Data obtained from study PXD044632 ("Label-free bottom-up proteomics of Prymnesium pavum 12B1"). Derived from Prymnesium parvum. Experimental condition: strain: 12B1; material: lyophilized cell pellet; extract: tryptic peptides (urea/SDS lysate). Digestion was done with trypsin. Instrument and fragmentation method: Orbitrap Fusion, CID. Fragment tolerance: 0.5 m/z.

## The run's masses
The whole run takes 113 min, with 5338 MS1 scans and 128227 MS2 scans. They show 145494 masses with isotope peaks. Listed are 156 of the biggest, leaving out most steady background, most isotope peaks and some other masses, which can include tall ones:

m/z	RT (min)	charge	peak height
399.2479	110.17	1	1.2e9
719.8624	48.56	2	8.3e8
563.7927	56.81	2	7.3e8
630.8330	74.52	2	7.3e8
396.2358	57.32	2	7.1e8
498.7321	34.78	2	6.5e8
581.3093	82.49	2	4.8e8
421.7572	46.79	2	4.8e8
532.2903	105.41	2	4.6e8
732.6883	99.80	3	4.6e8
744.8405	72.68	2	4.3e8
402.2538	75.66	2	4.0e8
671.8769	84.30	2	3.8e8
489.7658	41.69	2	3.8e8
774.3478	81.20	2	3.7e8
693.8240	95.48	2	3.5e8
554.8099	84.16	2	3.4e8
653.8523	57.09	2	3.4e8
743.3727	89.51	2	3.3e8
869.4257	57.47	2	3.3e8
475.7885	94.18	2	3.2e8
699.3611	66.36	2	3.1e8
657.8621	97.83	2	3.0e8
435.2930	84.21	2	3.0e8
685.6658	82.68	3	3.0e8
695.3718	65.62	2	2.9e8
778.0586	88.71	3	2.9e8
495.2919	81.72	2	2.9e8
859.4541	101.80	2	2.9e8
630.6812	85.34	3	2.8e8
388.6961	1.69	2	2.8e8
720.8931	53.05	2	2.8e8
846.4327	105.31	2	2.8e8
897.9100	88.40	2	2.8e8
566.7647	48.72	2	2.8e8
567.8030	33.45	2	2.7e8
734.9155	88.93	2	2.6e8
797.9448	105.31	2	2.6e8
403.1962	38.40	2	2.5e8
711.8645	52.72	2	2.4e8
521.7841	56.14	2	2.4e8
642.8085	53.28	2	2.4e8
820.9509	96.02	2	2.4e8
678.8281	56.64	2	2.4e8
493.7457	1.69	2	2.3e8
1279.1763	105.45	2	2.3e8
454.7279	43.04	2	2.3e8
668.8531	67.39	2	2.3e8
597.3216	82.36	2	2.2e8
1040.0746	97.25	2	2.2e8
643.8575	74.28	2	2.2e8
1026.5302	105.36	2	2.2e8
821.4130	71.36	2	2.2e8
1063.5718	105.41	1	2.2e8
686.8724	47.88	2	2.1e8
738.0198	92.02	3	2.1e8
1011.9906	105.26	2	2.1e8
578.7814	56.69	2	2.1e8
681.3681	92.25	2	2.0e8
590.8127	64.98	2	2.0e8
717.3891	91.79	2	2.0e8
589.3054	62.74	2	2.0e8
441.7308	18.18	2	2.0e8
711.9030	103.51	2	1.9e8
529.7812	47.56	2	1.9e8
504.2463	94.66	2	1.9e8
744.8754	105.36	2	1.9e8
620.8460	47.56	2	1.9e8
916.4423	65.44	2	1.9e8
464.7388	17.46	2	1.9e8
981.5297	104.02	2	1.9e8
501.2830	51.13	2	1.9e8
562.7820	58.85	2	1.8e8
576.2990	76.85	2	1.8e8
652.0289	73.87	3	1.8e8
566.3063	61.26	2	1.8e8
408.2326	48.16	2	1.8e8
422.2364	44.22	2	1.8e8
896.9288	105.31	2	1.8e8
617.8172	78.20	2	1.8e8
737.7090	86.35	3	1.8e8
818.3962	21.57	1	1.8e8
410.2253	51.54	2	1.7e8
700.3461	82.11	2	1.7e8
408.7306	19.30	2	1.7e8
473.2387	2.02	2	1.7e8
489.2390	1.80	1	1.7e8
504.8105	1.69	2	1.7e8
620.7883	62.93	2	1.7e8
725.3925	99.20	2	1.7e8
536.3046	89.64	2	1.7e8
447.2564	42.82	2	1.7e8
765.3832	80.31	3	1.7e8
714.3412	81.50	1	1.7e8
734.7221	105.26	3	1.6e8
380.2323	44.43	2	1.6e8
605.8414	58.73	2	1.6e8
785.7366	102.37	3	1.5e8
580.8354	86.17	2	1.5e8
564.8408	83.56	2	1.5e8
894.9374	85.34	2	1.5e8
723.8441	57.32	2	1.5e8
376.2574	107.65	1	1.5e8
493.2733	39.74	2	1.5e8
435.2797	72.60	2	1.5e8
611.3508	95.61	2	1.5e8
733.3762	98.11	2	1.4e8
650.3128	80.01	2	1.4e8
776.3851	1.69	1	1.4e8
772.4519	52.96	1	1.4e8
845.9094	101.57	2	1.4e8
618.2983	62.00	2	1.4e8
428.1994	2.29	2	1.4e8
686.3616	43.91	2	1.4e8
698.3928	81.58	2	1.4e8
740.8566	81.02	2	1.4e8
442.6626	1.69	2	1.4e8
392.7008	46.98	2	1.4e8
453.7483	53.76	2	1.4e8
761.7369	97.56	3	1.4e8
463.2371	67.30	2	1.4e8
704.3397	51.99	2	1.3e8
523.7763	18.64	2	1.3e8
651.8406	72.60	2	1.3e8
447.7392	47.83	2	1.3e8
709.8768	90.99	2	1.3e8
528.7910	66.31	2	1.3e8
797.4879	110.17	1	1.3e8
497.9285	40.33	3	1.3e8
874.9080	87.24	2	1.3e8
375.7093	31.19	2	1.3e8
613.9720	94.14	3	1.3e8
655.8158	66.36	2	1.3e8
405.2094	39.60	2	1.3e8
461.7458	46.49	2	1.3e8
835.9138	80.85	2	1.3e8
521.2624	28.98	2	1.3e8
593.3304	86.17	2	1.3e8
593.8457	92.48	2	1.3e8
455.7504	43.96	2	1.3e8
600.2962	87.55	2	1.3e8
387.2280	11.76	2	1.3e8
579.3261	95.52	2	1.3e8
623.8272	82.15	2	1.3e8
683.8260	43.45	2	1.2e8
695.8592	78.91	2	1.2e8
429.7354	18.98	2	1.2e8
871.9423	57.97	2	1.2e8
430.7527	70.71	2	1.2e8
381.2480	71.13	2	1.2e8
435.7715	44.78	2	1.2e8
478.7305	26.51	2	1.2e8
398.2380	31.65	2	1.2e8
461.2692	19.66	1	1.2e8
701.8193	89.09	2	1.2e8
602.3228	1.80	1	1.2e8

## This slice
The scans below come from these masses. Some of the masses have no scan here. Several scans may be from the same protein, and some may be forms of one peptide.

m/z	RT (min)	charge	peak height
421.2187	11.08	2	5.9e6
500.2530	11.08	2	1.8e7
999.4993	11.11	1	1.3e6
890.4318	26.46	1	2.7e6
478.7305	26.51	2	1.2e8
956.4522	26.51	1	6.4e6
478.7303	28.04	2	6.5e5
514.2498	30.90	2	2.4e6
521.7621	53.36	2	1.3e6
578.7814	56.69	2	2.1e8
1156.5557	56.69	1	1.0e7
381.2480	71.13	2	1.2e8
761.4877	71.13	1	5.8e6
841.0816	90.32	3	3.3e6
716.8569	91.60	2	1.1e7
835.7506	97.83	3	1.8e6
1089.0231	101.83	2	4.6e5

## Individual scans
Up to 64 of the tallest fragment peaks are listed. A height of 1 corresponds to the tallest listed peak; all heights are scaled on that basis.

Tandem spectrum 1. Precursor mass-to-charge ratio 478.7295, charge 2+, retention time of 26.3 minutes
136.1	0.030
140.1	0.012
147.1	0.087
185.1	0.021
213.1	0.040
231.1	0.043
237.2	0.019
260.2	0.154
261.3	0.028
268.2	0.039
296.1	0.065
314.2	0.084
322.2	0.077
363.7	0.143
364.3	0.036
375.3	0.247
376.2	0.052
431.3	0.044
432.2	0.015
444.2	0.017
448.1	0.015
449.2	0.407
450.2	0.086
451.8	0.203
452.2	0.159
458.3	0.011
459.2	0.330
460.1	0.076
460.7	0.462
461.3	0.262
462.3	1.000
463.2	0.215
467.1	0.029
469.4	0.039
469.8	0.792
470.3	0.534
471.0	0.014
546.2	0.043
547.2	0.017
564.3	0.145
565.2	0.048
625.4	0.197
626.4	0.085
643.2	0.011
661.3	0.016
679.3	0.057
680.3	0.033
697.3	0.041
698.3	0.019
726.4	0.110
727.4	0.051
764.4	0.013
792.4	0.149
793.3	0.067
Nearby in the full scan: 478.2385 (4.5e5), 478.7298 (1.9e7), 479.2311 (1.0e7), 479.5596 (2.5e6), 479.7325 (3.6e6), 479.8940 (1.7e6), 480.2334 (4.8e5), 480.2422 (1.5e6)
Annotation: [(136.1, "imm. Y"), (147.1, "y1"), (213.1, "b2-18"), (231.1, "b2"), (260.2, "y2"), (314.2, "b3-18"), (363.7, "y6^2"), (375.3, "y3"), (376.2, "y3 13C"), (462.3, "y4"), (463.2, "y4 13C"), (469.8, "precursor-18^2"), (564.3, "b5-18"), (565.2, "b5-18 13C"), (625.4, "y5"), (626.4, "y5 13C"), (679.3, "b6-18"), (680.3, "b6-18 13C"), (697.3, "b6"), (698.3, "b6 13C"), (726.4, "y6"), (727.4, "y6 13C"), (792.4, "b7-18"), (793.3, "b7-18 13C")]
Sequences that fit:
1. ETTYSDIK - 0.99

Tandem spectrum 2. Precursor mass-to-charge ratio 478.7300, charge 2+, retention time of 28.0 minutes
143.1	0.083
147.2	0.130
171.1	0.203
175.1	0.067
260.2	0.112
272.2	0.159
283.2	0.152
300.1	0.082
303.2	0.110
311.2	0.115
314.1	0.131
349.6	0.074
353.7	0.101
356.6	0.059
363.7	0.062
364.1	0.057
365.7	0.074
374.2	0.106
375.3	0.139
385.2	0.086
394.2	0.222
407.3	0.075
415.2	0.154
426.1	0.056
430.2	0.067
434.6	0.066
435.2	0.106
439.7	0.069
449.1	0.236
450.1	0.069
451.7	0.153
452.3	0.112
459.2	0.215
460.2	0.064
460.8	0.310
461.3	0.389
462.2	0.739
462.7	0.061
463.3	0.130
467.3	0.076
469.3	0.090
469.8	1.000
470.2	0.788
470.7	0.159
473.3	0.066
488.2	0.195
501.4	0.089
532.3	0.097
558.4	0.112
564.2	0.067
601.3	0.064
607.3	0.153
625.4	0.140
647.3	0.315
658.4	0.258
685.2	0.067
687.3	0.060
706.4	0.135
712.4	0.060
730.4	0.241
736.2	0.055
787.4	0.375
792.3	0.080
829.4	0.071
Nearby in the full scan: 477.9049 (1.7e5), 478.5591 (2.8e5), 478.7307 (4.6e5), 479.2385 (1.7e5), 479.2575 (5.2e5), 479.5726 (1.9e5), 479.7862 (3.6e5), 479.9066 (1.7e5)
The same precursor as scan 1, but 2 min later. Shared peaks include scan 1's y1, y2, y3, y4, y5 and y6^2.
Annotation: [(147.2, "y1"), (260.2, "y2"), (314.1, "b3-18"), (363.7, "y6^2"), (375.3, "y3"), (462.2, "y4"), (467.3, "a4"), (469.8, "precursor-18^2"), (564.2, "b5-18"), (607.3, "y5-18"), (625.4, "y5"), (792.3, "b7-18")]
Sequences that fit:
1. ETTYSDIK - 0.99

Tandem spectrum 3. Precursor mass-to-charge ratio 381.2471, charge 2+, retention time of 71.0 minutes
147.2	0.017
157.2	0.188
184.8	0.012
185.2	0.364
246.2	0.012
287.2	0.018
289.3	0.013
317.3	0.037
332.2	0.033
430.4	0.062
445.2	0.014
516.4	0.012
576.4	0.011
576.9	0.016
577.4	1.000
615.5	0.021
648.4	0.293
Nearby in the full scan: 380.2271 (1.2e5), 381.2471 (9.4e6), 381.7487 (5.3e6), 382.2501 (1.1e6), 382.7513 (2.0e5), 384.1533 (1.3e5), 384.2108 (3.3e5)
Annotation: [(147.2, "y1"), (157.2, "a2"), (185.2, "b2"), (246.2, "y2"), (317.3, "y3"), (332.2, "b3"), (430.4, "y4"), (516.4, "b5"), (577.4, "y5"), (615.5, "b6"), (648.4, "y6")]
Sequences that fit:
1. IAFLAVK - 0.99

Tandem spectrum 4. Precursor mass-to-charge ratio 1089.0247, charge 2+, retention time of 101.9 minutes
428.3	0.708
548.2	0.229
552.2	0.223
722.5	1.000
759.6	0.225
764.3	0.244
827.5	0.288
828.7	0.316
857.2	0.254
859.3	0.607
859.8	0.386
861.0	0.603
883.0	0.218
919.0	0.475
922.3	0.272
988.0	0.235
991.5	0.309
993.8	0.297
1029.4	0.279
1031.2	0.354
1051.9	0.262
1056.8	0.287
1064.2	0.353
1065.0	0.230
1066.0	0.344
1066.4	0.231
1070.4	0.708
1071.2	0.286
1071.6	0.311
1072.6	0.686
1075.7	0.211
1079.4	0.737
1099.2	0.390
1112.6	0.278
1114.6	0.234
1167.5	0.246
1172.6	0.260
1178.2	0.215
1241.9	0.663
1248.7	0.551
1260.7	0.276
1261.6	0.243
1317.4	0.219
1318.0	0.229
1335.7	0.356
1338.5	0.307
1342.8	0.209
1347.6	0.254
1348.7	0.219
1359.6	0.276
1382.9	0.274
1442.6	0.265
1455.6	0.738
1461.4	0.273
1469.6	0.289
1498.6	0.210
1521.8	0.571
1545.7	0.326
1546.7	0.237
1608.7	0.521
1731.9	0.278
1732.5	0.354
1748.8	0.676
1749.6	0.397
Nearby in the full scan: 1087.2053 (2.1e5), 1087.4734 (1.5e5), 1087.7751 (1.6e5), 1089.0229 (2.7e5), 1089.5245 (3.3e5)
Annotation: [(428.3, "y4"), (552.2, "b5-17"), (1172.6, "b11-18"), (1248.7, "y11"), (1335.7, "y12"), (1521.8, "y14"), (1608.7, "y15")]
Sequences that fit:
1. DINILSN[Deamidated]ASC[Carbamidomethyl]TTNC[Carbamidomethyl]LAPLAK - 0.85
2. other - 0.15

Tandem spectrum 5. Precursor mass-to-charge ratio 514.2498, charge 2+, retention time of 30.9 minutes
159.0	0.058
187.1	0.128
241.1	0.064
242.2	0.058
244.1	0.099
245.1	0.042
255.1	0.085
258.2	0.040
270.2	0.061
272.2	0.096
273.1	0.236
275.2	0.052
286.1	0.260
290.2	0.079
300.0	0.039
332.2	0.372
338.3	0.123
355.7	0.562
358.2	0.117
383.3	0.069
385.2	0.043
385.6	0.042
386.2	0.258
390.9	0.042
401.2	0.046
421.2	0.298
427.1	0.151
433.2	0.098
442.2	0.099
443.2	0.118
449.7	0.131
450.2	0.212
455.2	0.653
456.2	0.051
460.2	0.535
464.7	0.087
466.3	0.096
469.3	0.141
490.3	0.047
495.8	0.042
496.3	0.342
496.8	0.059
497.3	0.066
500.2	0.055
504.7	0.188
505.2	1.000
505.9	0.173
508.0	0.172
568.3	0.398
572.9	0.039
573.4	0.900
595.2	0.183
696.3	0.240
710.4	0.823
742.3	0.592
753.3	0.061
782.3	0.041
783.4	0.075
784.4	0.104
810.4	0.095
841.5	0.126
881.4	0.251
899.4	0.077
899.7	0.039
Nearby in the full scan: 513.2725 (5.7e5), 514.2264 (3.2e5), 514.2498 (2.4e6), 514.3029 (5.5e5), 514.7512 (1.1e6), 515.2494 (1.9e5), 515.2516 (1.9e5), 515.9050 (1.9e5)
Annotation: [(159.0, "a2"), (187.1, "b2"), (258.2, "y3-17"), (275.2, "y3"), (290.2, "a3"), (300.0, "b3-18"), (332.2, "y4"), (355.7, "y7^2"), (421.2, "y8^2"), (427.1, "a4"), (442.2, "y5-18"), (443.2, "y5-17"), (455.2, "b4"), (456.2, "b4 13C"), (460.2, "y5"), (464.7, "y9^2"), (505.2, "precursor-18^2"), (568.3, "b5"), (573.4, "y6"), (696.3, "b6"), (710.4, "y7"), (753.3, "b7"), (782.3, "a8"), (810.4, "b8"), (841.5, "y8"), (881.4, "b9")]
Sequences that fit:
1. [Formyl]-ASMHLQGGAK - 0.85
2. other - 0.15

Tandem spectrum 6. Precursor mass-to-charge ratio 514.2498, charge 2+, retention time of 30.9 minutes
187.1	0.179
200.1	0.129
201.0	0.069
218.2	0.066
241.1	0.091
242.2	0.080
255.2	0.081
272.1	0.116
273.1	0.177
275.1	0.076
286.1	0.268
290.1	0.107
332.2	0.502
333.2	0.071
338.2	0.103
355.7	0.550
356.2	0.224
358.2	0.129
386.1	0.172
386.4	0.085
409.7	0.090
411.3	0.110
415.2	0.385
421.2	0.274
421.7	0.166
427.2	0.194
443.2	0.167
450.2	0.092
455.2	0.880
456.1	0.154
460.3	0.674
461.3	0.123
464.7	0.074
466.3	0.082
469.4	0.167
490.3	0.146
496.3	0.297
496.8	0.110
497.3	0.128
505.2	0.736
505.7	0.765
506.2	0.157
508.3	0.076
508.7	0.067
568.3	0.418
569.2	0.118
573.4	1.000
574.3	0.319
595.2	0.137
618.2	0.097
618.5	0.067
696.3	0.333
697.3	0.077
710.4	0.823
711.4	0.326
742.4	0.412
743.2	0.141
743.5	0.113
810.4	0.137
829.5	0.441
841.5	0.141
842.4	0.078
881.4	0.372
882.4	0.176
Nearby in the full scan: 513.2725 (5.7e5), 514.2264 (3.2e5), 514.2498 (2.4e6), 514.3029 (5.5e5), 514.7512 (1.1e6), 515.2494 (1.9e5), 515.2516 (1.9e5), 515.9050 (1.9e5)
Same precursor as scan 5 and at about the same time. Shared peaks include scan 5's y4, y5, y6, y7, y7^2, y8, y8^2 and y9^2.
Annotation: [(187.1, "b2"), (200.1, "y2-18"), (218.2, "y2"), (275.1, "y3"), (290.1, "a3"), (332.2, "y4"), (355.7, "y7^2"), (421.2, "y8^2"), (427.2, "a4"), (443.2, "y5-17"), (455.2, "b4"), (456.1, "b4 13C"), (460.3, "y5"), (461.3, "y5 13C"), (464.7, "y9^2"), (505.7, "precursor-18^2"), (568.3, "b5"), (569.2, "b5 13C"), (573.4, "y6"), (574.3, "y6 13C"), (696.3, "b6"), (697.3, "b6 13C"), (710.4, "y7"), (711.4, "y7 13C"), (810.4, "b8"), (841.5, "y8"), (842.4, "y8 13C"), (881.4, "b9"), (882.4, "b9 13C")]
Sequences that fit:
1. [Formyl]-ASMHLQGGAK - 0.90

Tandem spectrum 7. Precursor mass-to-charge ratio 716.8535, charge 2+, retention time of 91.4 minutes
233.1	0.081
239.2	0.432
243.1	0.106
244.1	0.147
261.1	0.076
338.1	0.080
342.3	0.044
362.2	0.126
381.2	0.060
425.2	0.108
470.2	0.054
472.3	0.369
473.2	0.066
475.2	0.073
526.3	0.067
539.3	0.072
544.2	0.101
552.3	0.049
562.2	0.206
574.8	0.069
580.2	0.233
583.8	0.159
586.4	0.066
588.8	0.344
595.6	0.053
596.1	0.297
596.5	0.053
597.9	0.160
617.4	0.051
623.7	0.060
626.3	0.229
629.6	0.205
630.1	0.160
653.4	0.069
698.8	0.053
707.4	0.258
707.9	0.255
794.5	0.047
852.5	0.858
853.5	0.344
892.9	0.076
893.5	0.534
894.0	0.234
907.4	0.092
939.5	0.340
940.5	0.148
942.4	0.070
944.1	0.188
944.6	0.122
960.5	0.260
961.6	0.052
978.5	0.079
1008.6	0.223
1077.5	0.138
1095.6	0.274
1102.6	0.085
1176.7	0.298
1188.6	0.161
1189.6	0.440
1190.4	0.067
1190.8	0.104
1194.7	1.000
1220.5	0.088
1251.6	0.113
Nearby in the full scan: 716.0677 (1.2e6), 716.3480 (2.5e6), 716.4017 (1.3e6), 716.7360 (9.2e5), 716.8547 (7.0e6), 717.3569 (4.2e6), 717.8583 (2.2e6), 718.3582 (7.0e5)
Annotation: [(239.2, "y2"), (338.1, "y3"), (342.3, "b3"), (425.2, "y4"), (526.3, "b5"), (597.9, "b11^2"), (707.9, "precursor-18^2"), (794.5, "b7"), (893.5, "b8"), (907.4, "y8"), (960.5, "y9-18"), (961.6, "y9-18 13C"), (978.5, "y9"), (1008.6, "b9"), (1077.5, "b10-18"), (1095.6, "b10"), (1176.7, "b11-18"), (1194.7, "b11"), (1220.5, "y11"), (1251.6, "b12")]
Sequences that fit:
1. LVELAMHVDSVGY - 0.99

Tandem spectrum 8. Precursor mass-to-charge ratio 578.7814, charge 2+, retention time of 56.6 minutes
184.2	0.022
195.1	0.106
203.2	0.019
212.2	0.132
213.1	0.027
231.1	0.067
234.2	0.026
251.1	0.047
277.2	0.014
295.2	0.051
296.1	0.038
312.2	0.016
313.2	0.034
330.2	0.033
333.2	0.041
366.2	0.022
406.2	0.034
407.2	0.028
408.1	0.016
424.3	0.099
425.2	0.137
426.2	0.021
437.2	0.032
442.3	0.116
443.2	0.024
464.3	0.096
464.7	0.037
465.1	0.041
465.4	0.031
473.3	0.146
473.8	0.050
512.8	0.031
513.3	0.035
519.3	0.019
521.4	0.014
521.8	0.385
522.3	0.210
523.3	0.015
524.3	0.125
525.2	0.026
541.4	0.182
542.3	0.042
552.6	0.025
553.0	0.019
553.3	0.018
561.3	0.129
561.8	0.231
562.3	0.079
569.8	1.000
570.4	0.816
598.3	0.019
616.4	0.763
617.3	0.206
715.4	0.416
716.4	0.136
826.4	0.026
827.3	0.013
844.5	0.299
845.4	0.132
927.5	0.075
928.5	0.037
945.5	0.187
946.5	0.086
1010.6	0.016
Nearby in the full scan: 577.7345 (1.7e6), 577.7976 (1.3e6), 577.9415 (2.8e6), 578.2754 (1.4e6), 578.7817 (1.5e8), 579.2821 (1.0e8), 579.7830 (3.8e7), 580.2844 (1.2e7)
Annotation: [(184.2, "a2"), (195.1, "b2-17"), (212.2, "b2"), (295.2, "b3-18"), (313.2, "b3"), (333.2, "y3"), (424.3, "b4-18"), (425.2, "b4-17"), (426.2, "b4-17 13C"), (442.3, "b4"), (443.2, "b4 13C"), (464.3, "y8-18^2"), (473.3, "y8^2"), (519.3, "y4"), (521.8, "y9^2"), (524.3, "b5-17"), (525.2, "b5-17 13C"), (541.4, "b5"), (542.3, "b5 13C"), (569.8, "precursor-18^2"), (598.3, "y5-18"), (616.4, "y5"), (617.3, "y5 13C"), (715.4, "y6"), (716.4, "y6 13C"), (826.4, "y7-18"), (827.3, "y7-18 13C"), (844.5, "y7"), (845.4, "y7 13C"), (927.5, "y8-18"), (945.5, "y8"), (946.5, "y8 13C"), (1010.6, "b9")]
Sequences that fit:
1. NPTEVPWGEK - 0.99

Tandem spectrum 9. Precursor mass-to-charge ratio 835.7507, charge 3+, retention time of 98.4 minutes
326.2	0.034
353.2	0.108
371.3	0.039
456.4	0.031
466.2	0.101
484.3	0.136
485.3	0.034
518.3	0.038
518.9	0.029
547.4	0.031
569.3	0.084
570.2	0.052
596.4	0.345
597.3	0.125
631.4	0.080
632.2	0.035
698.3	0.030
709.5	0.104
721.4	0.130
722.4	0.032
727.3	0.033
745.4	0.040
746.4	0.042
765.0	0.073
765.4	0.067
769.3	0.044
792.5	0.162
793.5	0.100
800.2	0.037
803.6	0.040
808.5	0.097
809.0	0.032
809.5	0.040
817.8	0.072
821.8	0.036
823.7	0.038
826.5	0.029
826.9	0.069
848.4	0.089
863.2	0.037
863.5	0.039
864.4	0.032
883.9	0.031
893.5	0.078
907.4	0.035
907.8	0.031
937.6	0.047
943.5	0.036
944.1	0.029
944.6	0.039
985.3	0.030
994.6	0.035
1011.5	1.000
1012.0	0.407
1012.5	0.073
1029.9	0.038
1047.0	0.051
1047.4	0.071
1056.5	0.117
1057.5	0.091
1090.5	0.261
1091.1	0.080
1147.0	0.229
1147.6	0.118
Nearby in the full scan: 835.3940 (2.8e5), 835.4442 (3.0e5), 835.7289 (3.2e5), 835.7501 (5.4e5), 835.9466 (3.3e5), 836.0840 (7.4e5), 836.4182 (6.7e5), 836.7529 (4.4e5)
Annotation: [(326.2, "b3"), (466.2, "b5-18"), (484.3, "b5"), (485.3, "b5 13C"), (721.4, "b8-18"), (722.4, "b8-18 13C"), (883.9, "y15^2"), (1011.5, "y18^2"), (1047.0, "y19^2"), (1090.5, "y20^2"), (1147.0, "y21^2")]
Sequences that fit:
1. VIISAPSADAPMFVM[Oxidation]GVNHLEYK - 0.50
2. VIISAPSADAPM[Oxidation]FVMGVNHLEYK - 0.40
The doubt is over which residue is modified.

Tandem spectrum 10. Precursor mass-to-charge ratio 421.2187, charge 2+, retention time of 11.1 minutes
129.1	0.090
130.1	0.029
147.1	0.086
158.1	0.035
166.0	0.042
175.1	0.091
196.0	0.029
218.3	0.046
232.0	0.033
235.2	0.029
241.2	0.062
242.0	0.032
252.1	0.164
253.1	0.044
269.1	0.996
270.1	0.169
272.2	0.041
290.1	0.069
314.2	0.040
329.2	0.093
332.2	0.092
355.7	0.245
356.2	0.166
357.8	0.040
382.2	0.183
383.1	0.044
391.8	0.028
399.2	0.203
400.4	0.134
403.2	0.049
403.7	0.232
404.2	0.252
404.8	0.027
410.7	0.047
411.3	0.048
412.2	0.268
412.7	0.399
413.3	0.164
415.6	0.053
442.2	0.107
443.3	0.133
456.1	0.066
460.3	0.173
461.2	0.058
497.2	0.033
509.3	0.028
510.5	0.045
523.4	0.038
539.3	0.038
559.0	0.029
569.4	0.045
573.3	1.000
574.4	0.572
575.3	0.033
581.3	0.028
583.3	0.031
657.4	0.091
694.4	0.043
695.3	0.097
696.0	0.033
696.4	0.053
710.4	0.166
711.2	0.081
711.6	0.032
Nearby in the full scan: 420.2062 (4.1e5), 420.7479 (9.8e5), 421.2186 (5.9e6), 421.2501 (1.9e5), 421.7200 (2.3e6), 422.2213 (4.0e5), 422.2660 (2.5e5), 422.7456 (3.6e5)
Relative to scan 5, this peptide measures about 186.06 Da lighter. Shared peaks include scan 5's y4, y5, y6, y7 and y7^2. Moved by the same mass: scan 5's b4 to 269.1 (b2 here), b5 to 382.2 (b3 here), b9 to 695.3 (b7 here).
Annotation: [(129.1, "y1-18"), (147.1, "y1"), (218.3, "y2"), (241.2, "a2"), (269.1, "b2"), (314.2, "y4-18"), (332.2, "y4"), (355.7, "y7^2"), (382.2, "b3"), (383.1, "b3 13C"), (412.7, "precursor-18^2"), (442.2, "y5-18"), (443.3, "y5-17"), (460.3, "y5"), (461.2, "y5 13C"), (539.3, "a5"), (573.3, "y6"), (695.3, "b7"), (710.4, "y7"), (711.2, "y7 13C")]
Sequences that fit:
1. MHLQGGAK - 0.99

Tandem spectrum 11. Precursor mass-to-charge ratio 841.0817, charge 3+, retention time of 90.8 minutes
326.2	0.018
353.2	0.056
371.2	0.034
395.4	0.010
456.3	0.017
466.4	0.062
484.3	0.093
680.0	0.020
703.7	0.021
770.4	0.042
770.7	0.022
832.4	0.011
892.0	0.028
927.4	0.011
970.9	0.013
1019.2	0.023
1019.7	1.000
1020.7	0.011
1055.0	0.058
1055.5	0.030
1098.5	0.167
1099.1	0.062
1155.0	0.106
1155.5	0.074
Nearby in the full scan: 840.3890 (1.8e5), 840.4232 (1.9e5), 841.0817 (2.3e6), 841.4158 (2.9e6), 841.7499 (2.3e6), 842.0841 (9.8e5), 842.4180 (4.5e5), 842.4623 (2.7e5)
Annotation: [(326.2, "b3"), (466.4, "b5-18"), (484.3, "b5"), (703.7, "y19^3"), (770.4, "y21^3"), (892.0, "y15^2"), (1019.7, "y18^2"), (1055.0, "y19^2"), (1098.5, "y20^2"), (1155.0, "y21^2")]
Sequences that fit:
1. VIISAPSADAPM[Oxidation]FVM[Oxidation]GVNHLEYK - 0.90

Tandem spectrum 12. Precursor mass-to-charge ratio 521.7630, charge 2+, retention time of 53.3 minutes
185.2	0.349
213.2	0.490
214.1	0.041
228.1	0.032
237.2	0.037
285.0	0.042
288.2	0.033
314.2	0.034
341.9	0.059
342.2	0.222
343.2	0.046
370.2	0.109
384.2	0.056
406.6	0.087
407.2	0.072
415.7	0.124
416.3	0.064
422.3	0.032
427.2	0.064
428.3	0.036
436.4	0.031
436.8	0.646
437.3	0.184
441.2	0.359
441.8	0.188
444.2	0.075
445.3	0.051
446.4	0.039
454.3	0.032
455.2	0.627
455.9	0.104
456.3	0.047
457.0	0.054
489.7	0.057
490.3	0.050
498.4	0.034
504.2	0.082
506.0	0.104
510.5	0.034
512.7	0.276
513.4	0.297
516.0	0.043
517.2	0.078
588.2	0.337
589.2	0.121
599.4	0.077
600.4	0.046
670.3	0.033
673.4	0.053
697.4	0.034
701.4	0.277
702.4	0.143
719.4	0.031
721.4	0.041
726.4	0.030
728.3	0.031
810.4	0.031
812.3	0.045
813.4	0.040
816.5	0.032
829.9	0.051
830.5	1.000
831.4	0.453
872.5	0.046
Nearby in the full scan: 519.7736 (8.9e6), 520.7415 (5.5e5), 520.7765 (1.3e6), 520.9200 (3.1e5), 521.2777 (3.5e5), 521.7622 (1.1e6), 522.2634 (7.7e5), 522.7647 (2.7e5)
Relative to scan 7, the neutral mass is about 390.18 Da lighter. The peaks in common include that scan's b3. Shifted by that mass: that scan's y8 to 517.2 (y4 here), y9 to 588.2 (y5 here), y11 to 830.5 (y7 here).
Annotation: [(185.2, "a2"), (213.2, "b2"), (314.2, "a3"), (342.2, "b3"), (370.2, "y3"), (415.7, "y7^2"), (437.3, "b4-18"), (455.2, "b4"), (512.7, "precursor-18^2"), (517.2, "y4"), (588.2, "y5"), (589.2, "y5 13C"), (673.4, "b6"), (701.4, "y6"), (702.4, "y6 13C"), (810.4, "b7"), (812.3, "y7-18"), (830.5, "y7"), (831.4, "y7 13C")]
Sequences that fit:
1. LVELAM[Oxidation]HVD - 0.99

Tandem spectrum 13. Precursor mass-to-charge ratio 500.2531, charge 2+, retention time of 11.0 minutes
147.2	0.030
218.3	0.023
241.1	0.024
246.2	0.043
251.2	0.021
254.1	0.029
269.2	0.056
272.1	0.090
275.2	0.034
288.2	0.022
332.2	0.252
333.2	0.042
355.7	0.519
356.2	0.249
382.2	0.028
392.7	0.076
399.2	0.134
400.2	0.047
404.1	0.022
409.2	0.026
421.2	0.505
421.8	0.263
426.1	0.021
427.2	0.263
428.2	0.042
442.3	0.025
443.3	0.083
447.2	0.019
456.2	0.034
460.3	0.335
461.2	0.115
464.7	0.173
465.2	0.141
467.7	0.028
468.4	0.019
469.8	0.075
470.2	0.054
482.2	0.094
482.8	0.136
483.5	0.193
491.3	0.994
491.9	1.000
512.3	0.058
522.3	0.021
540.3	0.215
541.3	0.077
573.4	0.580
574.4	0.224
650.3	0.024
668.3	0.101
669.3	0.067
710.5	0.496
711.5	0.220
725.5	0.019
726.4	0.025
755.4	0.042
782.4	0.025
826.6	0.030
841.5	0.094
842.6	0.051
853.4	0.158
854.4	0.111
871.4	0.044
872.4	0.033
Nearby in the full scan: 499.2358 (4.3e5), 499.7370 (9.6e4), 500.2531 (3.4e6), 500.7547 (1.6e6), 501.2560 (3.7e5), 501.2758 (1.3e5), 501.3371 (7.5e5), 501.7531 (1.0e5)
Compared with scan 5, the neutral mass is about 27.99 Da lighter. The peaks in common include scan 5's y4, y5, y6, y7, y7^2, y8, y8^2 and y9^2. Moved by the same mass: scan 5's b4 to 427.2, b5 to 540.3, b6 to 668.3, b7 to 725.5, b8 to 782.4.
Annotation: [(147.2, "y1"), (218.3, "y2"), (272.1, "b3-18"), (275.2, "y3"), (332.2, "y4"), (355.7, "y7^2"), (399.2, "a4"), (409.2, "b4-18"), (421.2, "y8^2"), (427.2, "b4"), (428.2, "b4 13C"), (442.3, "y5-18"), (443.3, "y5-17"), (460.3, "y5"), (461.2, "y5 13C"), (464.7, "y9^2"), (491.3, "precursor-18^2"), (512.3, "a5"), (522.3, "b5-18"), (540.3, "b5"), (541.3, "b5 13C"), (573.4, "y6"), (574.4, "y6 13C"), (650.3, "b6-18"), (668.3, "b6"), (710.5, "y7"), (711.5, "y7 13C"), (725.5, "b7"), (782.4, "b8"), (841.5, "y8"), (842.6, "y8 13C"), (853.4, "b9"), (854.4, "b9 13C")]
Sequences that fit:
1. ASMHLQGGAK - 0.99

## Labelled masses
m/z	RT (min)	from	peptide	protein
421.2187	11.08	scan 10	MHLQGGAK	Glyceraldehyde-3-phosphate dehydrogenase (A0AB34JHZ5)
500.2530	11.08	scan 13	ASMHLQGGAK	Glyceraldehyde-3-phosphate dehydrogenase (A0AB34JHZ5)
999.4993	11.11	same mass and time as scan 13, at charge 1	ASMHLQGGAK	Glyceraldehyde-3-phosphate dehydrogenase (A0AB34JHZ5)
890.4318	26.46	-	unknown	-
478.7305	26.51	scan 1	ETTYSDIK	Glyceraldehyde-3-phosphate dehydrogenase (A0AB34JHZ5)
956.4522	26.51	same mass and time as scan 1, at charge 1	ETTYSDIK	Glyceraldehyde-3-phosphate dehydrogenase (A0AB34JHZ5)
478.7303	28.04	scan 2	ETTYSDIK	Glyceraldehyde-3-phosphate dehydrogenase (A0AB34JHZ5)
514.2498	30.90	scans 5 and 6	[Formyl]-ASMHLQGGAK	Glyceraldehyde-3-phosphate dehydrogenase (A0AB34JHZ5)
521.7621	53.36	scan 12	LVELAM[Oxidation]HVD	Glyceraldehyde-3-phosphate dehydrogenase (A0AB34JHZ5)
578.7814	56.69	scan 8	NPTEVPWGEK	Glyceraldehyde-3-phosphate dehydrogenase (A0AB34JHZ5)
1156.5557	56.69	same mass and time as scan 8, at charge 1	NPTEVPWGEK	Glyceraldehyde-3-phosphate dehydrogenase (A0AB34JHZ5)
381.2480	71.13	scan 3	IAFLAVK	Glyceraldehyde-3-phosphate dehydrogenase (A0AB34JHZ5)
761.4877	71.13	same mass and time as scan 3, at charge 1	IAFLAVK	Glyceraldehyde-3-phosphate dehydrogenase (A0AB34JHZ5)
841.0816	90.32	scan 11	VIISAPSADAPM[Oxidation]FVM[Oxidation]GVNHLEYK	Glyceraldehyde-3-phosphate dehydrogenase (A0AB34JHZ5)
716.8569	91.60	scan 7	LVELAMHVDSVGY	Glyceraldehyde-3-phosphate dehydrogenase (A0AB34JHZ5)
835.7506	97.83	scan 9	VIISAPSADAPMFVM[Oxidation]GVNHLEYK (site uncertain)	Glyceraldehyde-3-phosphate dehydrogenase (A0AB34JHZ5)
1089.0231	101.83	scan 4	DINILSN[Deamidated]ASC[Carbamidomethyl]TTNC[Carbamidomethyl]LAPLAK	Glyceraldehyde-3-phosphate dehydrogenase (A0AB34JHZ5)

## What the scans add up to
- Scans 1, 2, 3, 4, 5, 6, 7, 8, 9, 10, 11, 12 and 13: 9 peptides of Glyceraldehyde-3-phosphate dehydrogenase (AB1Y20_022089, A0AB34JHZ5). These scans cover residues 74-90, 108-117, 119-141, 143-162, 252-259 and 325-337 of its 337 residues.